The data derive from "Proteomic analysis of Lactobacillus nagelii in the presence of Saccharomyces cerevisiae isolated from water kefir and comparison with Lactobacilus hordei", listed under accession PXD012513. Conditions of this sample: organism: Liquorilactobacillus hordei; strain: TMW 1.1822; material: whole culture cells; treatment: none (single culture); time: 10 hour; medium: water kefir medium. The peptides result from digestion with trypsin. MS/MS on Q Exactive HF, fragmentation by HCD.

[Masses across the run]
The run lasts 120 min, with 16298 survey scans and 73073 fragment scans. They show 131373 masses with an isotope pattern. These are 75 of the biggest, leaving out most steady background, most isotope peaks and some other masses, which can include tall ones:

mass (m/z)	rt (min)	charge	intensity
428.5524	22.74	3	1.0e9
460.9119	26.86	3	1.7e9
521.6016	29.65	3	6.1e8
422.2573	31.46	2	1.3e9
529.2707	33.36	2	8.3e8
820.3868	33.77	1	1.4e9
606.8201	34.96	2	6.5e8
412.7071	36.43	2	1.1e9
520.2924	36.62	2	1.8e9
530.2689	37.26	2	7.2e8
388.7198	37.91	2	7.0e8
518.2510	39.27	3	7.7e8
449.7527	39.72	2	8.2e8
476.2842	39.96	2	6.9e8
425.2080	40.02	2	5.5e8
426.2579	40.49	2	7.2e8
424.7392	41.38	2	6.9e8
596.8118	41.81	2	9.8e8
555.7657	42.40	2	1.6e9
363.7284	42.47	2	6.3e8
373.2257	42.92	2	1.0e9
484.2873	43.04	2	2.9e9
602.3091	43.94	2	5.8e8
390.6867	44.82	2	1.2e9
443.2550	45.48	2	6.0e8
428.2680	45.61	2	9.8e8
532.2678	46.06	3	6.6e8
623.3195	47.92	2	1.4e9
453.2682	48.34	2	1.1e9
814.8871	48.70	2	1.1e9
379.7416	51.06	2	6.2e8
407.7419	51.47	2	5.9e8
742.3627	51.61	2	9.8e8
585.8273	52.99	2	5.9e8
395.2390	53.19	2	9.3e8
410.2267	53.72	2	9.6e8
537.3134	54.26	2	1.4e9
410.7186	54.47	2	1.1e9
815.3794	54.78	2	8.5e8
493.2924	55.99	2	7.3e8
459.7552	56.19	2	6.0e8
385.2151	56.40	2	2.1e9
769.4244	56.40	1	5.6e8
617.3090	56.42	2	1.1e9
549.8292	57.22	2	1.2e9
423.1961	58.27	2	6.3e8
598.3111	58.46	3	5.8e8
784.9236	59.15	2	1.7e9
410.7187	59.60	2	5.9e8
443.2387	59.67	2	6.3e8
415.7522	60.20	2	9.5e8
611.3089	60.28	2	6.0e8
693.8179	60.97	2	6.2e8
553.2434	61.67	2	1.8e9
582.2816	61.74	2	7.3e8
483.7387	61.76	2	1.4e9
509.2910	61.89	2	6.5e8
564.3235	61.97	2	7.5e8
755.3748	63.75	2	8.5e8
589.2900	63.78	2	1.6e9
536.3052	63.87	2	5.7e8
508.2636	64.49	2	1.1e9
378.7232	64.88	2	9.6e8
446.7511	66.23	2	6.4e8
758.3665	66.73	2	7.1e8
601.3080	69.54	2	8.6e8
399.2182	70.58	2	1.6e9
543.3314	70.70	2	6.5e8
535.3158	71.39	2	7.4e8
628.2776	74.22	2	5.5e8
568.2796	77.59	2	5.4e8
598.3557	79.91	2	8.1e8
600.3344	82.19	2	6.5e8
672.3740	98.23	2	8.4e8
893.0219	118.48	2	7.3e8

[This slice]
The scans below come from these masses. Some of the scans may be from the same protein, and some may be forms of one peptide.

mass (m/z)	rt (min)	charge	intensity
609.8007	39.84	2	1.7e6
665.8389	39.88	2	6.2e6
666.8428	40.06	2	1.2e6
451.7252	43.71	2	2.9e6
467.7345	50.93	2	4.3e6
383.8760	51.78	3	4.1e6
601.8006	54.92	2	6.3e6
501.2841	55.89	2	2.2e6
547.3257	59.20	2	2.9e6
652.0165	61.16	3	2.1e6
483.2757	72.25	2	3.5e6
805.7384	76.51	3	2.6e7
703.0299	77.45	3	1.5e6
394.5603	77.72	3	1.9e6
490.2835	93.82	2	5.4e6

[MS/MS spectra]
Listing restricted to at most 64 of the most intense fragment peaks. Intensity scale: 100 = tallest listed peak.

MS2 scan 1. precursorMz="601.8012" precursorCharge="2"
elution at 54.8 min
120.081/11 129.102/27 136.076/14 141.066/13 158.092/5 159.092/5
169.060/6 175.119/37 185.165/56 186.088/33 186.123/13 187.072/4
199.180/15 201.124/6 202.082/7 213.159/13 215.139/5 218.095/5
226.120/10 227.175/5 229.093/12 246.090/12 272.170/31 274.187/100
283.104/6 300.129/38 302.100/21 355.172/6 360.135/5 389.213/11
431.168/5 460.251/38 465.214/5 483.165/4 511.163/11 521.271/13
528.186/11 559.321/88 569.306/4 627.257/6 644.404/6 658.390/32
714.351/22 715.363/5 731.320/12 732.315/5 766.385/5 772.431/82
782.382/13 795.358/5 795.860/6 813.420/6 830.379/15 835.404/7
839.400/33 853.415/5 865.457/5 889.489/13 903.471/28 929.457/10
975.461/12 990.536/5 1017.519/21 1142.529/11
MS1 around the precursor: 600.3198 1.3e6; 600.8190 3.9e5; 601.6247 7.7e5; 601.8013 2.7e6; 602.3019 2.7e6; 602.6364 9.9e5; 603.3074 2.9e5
Potential peptides:
- ANNMNVVADVR	secure
Source protein: GTPase HflX (hflX, A0A3S6QRH2, Liquorilactobacillus hordei)
Interpreted peaks: 274.187 is y2, 559.321 is y5, 772.431 is y7, 460.251 is y4, 300.129 is b3, 175.119 is y1, 186.088 is b2, 658.390 is y6, 903.471 is y8, 1017.519 is y9, 229.093 is int NN, 246.090 is int NM, 528.186 is b5-NH3, 389.213 is y3, 169.060 is b2-NH3, 283.104 is b3-NH3, 627.257 is b6-NH3, 158.092 is a2, 360.135 is int NNM, 431.168 is b4, 218.095 is int NM-CO, 187.072 is int AD

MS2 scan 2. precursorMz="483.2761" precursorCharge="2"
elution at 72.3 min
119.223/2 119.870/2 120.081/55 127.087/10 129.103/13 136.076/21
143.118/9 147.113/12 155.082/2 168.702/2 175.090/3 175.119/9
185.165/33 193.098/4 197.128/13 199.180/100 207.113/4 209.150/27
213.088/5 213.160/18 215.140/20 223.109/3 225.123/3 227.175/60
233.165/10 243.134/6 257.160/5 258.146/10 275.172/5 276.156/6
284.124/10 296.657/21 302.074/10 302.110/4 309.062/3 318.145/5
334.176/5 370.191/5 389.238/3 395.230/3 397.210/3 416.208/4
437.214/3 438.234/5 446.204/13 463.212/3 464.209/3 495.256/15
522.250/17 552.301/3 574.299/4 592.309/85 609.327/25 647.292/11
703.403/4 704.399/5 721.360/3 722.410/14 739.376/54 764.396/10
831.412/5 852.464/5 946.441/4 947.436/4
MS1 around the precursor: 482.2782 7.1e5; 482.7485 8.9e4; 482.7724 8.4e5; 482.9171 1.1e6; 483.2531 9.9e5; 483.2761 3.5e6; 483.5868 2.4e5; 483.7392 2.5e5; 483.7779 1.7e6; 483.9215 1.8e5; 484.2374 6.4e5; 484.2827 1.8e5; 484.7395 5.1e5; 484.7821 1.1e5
Potential peptides:
- LLFPGYQK	secure
Source protein: GTPase HflX (hflX, A0A3S6QRH2, Liquorilactobacillus hordei)
Interpreted peaks: 199.180 is a2, 592.309 is y5, 227.175 is b2, 120.081 is Imm-F, 739.376 is y6, 136.076 is Imm-Y, 296.657 is y5++, 495.256 is y4, 446.204 is int PGYQ, 129.103 is y1-H2O, 147.113 is y1, 258.146 is y2-NH3, 127.087 is int PG-CO, 370.191 is y6++, 852.464 is y7, 257.160 is y2-H2O, 318.145 is int PGY, 275.172 is y2, 438.234 is y3, 155.082 is int PG

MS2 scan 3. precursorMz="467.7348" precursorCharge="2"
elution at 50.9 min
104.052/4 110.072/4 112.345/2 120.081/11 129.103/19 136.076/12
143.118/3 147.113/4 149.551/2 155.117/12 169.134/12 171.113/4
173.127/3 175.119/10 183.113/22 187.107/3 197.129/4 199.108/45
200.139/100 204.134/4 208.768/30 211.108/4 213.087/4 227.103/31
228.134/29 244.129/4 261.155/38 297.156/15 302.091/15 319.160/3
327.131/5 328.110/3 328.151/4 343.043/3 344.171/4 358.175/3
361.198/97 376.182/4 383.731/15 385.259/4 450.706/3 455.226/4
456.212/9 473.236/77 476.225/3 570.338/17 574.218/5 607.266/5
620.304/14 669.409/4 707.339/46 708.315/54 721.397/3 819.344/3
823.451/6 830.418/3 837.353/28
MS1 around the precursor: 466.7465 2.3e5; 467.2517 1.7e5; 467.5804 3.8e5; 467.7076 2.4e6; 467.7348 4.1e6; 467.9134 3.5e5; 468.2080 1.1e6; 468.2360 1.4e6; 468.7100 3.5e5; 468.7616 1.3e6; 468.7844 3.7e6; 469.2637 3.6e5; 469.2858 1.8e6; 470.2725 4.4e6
Potential peptides:
- NLSFPDNK	secure
Source protein: GTPase HflX (hflX, A0A3S6QRH2, Liquorilactobacillus hordei)
Interpreted peaks: 200.139 is a2, 473.236 is y4, 707.339 is y6, 261.155 is y2, 228.134 is b2, 129.103 is y1-H2O, 297.156 is b3-H2O, 620.304 is y5, 120.081 is Imm-F, 456.212 is y4-NH3, 327.131 is int PDN, 147.113 is y1, 211.108 is b2-NH3, 213.087 is int PD, 244.129 is y2-NH3, 455.226 is y4-H2O, 376.182 is y3, 358.175 is y3-H2O

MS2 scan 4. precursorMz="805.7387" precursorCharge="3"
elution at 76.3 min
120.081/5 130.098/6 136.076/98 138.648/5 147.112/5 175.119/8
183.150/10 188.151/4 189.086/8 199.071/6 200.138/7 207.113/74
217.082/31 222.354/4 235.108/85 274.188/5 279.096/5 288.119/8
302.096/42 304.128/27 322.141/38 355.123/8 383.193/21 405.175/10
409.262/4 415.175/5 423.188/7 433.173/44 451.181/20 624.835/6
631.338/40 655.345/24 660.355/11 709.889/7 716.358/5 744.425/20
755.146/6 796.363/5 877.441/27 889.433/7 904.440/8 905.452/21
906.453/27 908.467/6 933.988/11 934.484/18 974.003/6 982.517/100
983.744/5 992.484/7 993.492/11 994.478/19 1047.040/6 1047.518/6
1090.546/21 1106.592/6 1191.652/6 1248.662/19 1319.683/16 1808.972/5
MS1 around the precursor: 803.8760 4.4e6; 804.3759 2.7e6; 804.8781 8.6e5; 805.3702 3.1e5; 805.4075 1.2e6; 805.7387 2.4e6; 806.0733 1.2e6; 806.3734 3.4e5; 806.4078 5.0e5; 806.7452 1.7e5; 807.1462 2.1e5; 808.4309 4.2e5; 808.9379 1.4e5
Potential peptides: unidentified
Some peaks fit a peptide that may have been co-isolated: YASEPLGDYVAGPNHVLPTGGTAK, 3+, precursor 805.40. Ions: 147.112 is y1, 235.108 is b2, 322.141 is b3, 451.181 is b4, 631.338 is y7, 744.425 is y8, 1191.652 is y12, 1248.662 is y13

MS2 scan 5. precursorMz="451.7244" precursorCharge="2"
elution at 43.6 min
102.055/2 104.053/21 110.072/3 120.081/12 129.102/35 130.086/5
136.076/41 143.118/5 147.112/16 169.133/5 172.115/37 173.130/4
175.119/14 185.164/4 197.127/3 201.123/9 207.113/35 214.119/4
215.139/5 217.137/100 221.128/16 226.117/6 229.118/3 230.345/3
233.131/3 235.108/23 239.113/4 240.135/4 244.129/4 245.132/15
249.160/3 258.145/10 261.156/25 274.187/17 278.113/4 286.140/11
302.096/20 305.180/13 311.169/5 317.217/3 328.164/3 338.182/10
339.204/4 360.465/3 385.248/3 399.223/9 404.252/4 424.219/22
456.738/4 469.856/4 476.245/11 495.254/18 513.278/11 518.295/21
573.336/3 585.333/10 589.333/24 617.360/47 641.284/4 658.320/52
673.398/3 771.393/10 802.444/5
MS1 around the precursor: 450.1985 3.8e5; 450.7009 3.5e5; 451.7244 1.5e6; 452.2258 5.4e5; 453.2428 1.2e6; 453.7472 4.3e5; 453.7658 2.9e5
Potential peptides:
- MIYAYNK	secure
Source protein: GTPase HflX (hflX, A0A3S6QRH2, Liquorilactobacillus hordei)
Interpreted peaks: 217.137 is a2, 658.320 is y5, 136.076 is Imm-Y, 129.102 is y1-H2O, 261.156 is y2, 424.219 is y3, 104.053 is Imm-M, 495.254 is y4, 147.112 is y1, 245.132 is b2, 130.086 is y1-NH3, 244.129 is y2-NH3

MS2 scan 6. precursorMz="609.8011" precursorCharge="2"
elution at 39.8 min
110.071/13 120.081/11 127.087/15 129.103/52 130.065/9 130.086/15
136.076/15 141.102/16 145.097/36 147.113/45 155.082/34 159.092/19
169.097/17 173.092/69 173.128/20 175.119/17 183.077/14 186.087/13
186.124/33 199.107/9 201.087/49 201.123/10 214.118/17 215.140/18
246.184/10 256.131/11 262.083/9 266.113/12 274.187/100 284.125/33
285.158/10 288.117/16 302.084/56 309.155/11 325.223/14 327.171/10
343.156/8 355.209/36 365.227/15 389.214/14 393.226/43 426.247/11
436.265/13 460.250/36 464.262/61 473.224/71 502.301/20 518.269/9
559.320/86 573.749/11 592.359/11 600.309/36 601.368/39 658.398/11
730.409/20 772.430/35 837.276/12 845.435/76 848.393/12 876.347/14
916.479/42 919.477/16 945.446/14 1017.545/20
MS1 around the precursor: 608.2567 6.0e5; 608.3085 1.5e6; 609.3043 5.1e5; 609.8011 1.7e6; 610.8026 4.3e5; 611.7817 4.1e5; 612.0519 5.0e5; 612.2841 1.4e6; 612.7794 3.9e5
Relative to scan 1, the neutral mass is about 16.00 Da heavier. Recurring here: that scan's b2, y1, y2, y3, y4, y5 and y7. Moved by the same mass: scan 1's y8 to 919.477.
Potential peptides:
- ANNM[Oxidation]NVVADVR	probable
Source protein: GTPase HflX (hflX, A0A3S6QRH2, Liquorilactobacillus hordei)
Interpreted peaks: 274.187 is y2, 559.320 is y5, 460.250 is y4, 772.430 is y7, 175.119 is y1, 919.477 is y8, 389.214 is y3, 186.087 is b2

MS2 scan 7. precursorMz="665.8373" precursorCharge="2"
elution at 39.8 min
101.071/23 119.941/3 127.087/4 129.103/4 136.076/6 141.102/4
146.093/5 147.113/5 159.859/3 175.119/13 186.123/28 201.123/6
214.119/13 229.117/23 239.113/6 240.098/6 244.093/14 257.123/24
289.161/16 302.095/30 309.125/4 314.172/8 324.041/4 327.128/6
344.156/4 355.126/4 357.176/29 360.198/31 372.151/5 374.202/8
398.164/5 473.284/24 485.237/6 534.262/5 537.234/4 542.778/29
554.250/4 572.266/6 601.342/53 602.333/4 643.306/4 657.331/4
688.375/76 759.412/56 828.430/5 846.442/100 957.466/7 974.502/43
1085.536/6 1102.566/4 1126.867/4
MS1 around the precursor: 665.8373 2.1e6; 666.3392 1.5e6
Potential peptides:
- LDQQSASGALANR	secure
Source protein: GTPase HflX (hflX, A0A3S6QRH2, Liquorilactobacillus hordei)
Interpreted peaks: 846.442 is y9, 688.375 is y7, 759.412 is y8, 601.342 is y6, 974.502 is y10, 360.198 is y3, 357.176 is b3, 542.778 is y11-H2O++, 257.123 is int QQ, 473.284 is y4, 101.071 is Imm-Q, 229.117 is b2, 289.161 is y2, 244.093 is int DQ, 175.119 is y1, 957.466 is y10-NH3, 201.123 is a2, 572.266 is b5, 485.237 is b4, 1085.536 is y11-NH3, 372.151 is int DQQ, 828.430 is y9-H2O, 643.306 is b6, 657.331 is parent-NH3++, 1102.566 is y11, 344.156 is int QQS

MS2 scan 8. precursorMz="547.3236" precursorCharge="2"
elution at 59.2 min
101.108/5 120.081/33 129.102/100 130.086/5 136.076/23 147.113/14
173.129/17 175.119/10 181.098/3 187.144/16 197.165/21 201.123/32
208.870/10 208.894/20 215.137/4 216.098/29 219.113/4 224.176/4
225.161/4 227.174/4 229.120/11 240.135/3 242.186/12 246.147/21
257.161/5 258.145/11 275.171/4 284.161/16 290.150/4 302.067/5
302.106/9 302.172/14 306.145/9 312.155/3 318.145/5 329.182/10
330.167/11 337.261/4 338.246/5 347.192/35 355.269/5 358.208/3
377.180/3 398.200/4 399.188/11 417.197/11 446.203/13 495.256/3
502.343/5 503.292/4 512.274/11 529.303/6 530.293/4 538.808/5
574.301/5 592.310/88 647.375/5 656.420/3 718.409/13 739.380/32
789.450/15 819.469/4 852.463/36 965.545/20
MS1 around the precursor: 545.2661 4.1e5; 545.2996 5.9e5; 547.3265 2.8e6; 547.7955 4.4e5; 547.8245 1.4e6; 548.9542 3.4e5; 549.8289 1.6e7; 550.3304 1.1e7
Compared with scan 2, this peptide measures about 128.10 Da heavier. Recurring here: that scan's y1, y2, y4, y5, y6 and y7. Shifted by that mass: that scan's b2 to 355.269 (b3 here).
Potential peptides:
- KLLFPGYQK	secure
Source protein: GTPase HflX (hflX, A0A3S6QRH2, Liquorilactobacillus hordei)
Interpreted peaks: 129.102 is y1-H2O, 592.310 is y5, 852.463 is y7, 120.081 is Imm-F, 739.380 is y6, 136.076 is Imm-Y, 965.545 is y8, 147.113 is y1, 446.203 is int PGYQ, 242.186 is b2, 258.145 is y2-NH3, 257.161 is y2-H2O, 338.246 is b3-NH3, 502.343 is b4, 538.808 is parent-NH3++, 101.108 is a1, 130.086 is y1-NH3, 318.145 is int PGY, 355.269 is b3, 225.161 is b2-NH3, 819.469 is b7, 275.171 is y2, 337.261 is b3-H2O, 224.176 is b2-H2O, 656.420 is b6, 495.256 is y4

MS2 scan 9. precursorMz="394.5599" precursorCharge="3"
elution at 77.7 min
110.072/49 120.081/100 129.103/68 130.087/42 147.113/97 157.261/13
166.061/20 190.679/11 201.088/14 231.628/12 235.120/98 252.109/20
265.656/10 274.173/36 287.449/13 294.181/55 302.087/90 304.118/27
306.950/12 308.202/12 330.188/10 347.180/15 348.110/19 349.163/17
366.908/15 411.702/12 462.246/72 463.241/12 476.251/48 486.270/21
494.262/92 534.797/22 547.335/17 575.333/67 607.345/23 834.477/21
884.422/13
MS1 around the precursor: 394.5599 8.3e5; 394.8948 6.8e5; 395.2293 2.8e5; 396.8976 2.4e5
Potential peptides:
- LPHNLIEAFK	secure
Source protein: GTPase HflX (hflX, A0A3S6QRH2, Liquorilactobacillus hordei)
Interpreted peaks: 120.081 is Imm-F, 235.120 is int PH, 147.113 is y1, 494.262 is y4, 462.246 is b4, 129.103 is y1-H2O, 575.333 is b5, 294.181 is y2, 110.072 is Imm-H, 476.251 is y4-H2O, 130.087 is y1-NH3, 607.345 is y5, 534.797 is y9++, 834.477 is y7, 486.270 is y8++, 252.109 is int HN, 547.335 is a5, 349.163 is int PHN, 201.088 is int EA, 231.628 is b4++, 330.188 is b3-H2O

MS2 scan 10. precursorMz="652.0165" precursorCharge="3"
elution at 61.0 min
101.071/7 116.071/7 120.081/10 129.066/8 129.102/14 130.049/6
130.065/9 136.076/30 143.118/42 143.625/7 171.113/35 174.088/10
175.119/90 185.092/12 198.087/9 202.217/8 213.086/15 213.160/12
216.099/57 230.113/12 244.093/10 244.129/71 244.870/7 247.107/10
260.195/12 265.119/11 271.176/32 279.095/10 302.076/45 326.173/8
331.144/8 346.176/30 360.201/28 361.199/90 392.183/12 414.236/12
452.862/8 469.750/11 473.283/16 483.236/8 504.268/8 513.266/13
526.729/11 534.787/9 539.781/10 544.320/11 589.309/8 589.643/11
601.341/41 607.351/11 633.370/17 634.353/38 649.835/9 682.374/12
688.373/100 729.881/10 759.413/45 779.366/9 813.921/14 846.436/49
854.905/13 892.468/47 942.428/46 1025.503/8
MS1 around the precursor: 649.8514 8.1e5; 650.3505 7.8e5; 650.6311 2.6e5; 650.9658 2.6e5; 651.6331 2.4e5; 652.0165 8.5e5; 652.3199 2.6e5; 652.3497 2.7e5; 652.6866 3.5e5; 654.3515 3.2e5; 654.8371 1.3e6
Against scan 7, this peptide measures about 623.37 Da heavier. Recurring here: that scan's y1, y3, y4, y6, y7, y8 and y9.
Potential peptides:
- VAPDIKLDQQSASGALANR	secure
Source protein: GTPase HflX (hflX, A0A3S6QRH2, Liquorilactobacillus hordei)
Interpreted peaks: 688.373 is y7, 175.119 is y1, 216.099 is int ASG, 846.436 is y9, 892.468 is y17++, 759.413 is y8, 143.118 is a2, 601.341 is y6, 171.113 is b2, 360.201 is y3, 473.283 is y4, 682.374 is int PDIKLD, 544.320 is y5, 729.881 is y14++, 198.087 is int ASG-H2O, 589.309 is b11-H2O++, 326.173 is int PDI, 101.071 is Imm-Q

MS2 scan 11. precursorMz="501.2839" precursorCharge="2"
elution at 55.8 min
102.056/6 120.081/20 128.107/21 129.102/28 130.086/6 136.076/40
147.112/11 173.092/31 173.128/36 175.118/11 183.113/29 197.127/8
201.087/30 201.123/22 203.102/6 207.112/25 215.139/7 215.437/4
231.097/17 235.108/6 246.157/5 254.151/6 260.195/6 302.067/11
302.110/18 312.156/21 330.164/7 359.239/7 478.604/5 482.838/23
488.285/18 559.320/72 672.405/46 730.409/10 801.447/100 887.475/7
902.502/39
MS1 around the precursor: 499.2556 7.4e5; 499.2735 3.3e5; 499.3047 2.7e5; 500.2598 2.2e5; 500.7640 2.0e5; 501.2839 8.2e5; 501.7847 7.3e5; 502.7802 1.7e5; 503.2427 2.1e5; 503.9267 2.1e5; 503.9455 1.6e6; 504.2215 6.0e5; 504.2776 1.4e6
Potential peptides:
- VTEIAEIAR	secure
Source protein: GTPase HflX (hflX, A0A3S6QRH2, Liquorilactobacillus hordei)
Interpreted peaks: 801.447 is y7, 559.320 is y5, 672.405 is y6, 902.502 is y8, 173.128 is a2, 173.092 is int AE-CO, 201.087 is int AE, 183.113 is b2-H2O, 201.123 is b2, 312.156 is b3-H2O, 488.285 is y4, 231.097 is int TE, 175.118 is y1, 359.239 is y3, 330.164 is b3, 102.056 is Imm-E, 203.102 is int TE-CO, 246.157 is y2

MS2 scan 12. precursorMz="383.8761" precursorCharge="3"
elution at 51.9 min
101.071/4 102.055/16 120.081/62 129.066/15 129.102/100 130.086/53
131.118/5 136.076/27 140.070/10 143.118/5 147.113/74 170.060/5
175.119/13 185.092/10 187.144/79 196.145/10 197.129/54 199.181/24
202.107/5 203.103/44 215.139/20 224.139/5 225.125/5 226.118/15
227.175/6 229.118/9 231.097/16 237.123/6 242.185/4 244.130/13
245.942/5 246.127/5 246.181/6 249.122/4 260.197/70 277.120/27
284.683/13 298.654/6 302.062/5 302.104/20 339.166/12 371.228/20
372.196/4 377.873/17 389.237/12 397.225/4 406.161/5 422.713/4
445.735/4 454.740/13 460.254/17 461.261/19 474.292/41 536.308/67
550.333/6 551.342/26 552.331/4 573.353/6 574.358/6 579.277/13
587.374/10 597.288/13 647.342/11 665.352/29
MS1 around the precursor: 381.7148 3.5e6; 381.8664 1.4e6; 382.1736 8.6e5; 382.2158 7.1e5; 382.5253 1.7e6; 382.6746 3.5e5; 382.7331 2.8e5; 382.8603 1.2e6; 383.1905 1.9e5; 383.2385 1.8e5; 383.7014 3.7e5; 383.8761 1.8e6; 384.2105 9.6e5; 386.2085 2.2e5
Potential peptides:
- QIDKEFEIK	secure
Source protein: GTPase HflX (hflX, A0A3S6QRH2, Liquorilactobacillus hordei)
Interpreted peaks: 129.102 is y1-H2O, 147.113 is y1, 260.197 is y2, 536.308 is y4, 120.081 is Imm-F, 130.086 is y1-NH3, 665.352 is y5, 371.228 is y3-H2O, 377.873 is parent-H2O+++, 102.055 is Imm-E, 597.288 is b5-NH3, 454.740 is y7++, 389.237 is y3, 339.166 is b3-H2O, 647.342 is y5-H2O, 298.654 is b5-H2O++, 225.125 is b2-NH3, 224.139 is b2-H2O, 406.161 is int EFE, 445.735 is y7-H2O++, 101.071 is a1, 242.185 is y2-H2O, 397.225 is y6++

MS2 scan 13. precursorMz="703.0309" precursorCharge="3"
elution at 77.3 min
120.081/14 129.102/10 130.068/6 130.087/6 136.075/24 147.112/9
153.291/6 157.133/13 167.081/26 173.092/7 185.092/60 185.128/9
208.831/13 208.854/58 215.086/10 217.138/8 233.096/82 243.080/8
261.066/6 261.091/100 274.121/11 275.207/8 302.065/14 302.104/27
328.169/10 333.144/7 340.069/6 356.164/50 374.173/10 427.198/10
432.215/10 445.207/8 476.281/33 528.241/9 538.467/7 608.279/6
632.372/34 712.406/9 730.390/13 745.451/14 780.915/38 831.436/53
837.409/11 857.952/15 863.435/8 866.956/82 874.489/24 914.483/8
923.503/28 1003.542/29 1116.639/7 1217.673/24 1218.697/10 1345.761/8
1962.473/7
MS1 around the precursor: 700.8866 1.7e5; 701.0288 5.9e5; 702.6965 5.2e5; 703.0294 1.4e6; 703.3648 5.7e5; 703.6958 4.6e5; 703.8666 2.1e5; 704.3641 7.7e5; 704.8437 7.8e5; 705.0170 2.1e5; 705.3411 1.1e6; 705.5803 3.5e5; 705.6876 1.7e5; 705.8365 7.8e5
Potential peptides:
- EMIATTNQTLEELGVSNKK as its M+1 isotope	secure
Source protein: GTPase HflX (hflX, A0A3S6QRH2, Liquorilactobacillus hordei)
Interpreted peaks: 261.091 is b2, 866.956 is y16++, 233.096 is a2, 831.436 is y15++, 356.164 is b3-H2O, 780.915 is y14++, 632.372 is y6, 476.281 is y4, 1003.542 is y9, 923.503 is y17++, 874.489 is y8, 1217.673 is y11, 857.952 is y16-H2O++, 745.451 is y7, 730.390 is y13++, 157.133 is int IA-CO, 129.102 is y1-H2O, 427.198 is b4-H2O, 374.173 is b3, 185.128 is int IA, 528.241 is b5-H2O, 147.112 is y1, 914.483 is y17-H2O++, 243.080 is b2-H2O, 275.207 is y2, 445.207 is b4, 173.092 is int AT, 1116.639 is y10, 130.087 is y1-NH3

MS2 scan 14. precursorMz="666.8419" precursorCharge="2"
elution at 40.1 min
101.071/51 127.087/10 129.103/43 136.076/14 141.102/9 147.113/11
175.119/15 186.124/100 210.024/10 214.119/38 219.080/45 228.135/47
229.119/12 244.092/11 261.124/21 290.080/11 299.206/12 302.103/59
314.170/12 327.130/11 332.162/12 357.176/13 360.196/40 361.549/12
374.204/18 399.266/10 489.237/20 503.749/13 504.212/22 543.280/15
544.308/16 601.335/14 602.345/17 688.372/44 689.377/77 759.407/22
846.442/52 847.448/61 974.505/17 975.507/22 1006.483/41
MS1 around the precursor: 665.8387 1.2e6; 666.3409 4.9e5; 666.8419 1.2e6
Potential peptides:
- LDQQSASGALANR as its M+2 isotope	secure
Source protein: GTPase HflX (hflX, A0A3S6QRH2, Liquorilactobacillus hordei)
Interpreted peaks: 689.377 is y7 iso1, 847.448 is y9 iso1, 846.442 is y9, 101.071 is Imm-Q, 688.372 is y7, 360.196 is y3, 759.407 is y8, 975.507 is y10 iso1, 974.505 is y10, 543.280 is y11-NH3++, 175.119 is y1, 601.335 is y6, 357.176 is b3, 229.119 is b2

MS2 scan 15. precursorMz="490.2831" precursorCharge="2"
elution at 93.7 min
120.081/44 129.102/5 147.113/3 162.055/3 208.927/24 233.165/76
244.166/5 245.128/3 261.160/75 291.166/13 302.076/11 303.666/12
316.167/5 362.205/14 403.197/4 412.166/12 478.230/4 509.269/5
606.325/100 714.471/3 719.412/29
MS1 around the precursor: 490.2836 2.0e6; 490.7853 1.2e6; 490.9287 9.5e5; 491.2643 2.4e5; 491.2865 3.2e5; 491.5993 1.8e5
Potential peptides:
- FLIPFASGK	secure
Source protein: GTPase HflX (hflX, A0A3S6QRH2, Liquorilactobacillus hordei)
Interpreted peaks: 606.325 is y6, 233.165 is a2, 261.160 is b2, 120.081 is Imm-F, 719.412 is y7, 362.205 is y4, 291.166 is y3, 303.666 is y6++, 509.269 is y5, 316.167 is int PFA, 129.102 is y1-H2O, 403.197 is int PFAS, 245.128 is int PF, 147.113 is y1

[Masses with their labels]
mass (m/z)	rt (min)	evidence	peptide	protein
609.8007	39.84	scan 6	ANNM[Oxidation]NVVADVR	hflX
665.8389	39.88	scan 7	LDQQSASGALANR	hflX
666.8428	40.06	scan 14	LDQQSASGALANR as its M+2 isotope	hflX
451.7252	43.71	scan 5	MIYAYNK	hflX
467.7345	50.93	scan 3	NLSFPDNK	hflX
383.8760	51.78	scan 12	QIDKEFEIK	hflX
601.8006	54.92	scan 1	ANNMNVVADVR	hflX
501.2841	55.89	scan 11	VTEIAEIAR	hflX
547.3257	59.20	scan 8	KLLFPGYQK	hflX
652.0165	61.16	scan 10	VAPDIKLDQQSASGALANR	hflX
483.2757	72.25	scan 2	LLFPGYQK	hflX
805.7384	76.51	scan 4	unassigned	-
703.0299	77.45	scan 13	EMIATTNQTLEELGVSNKK as its M+1 isotope	hflX
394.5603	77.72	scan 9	LPHNLIEAFK	hflX
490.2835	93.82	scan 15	FLIPFASGK	hflX

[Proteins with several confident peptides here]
- Scans 1, 2, 3, 5, 6, 7, 8, 9, 10, 11, 12, 13, 14 and 15: 12 peptides of GTPase HflX (hflX, A0A3S6QRH2, Liquorilactobacillus hordei). These scans cover residues 29-39, 56-64, 131-149, 176-184, 241-248, 262-271, 296-321, 356-364 and 367-375 of its 417 residues.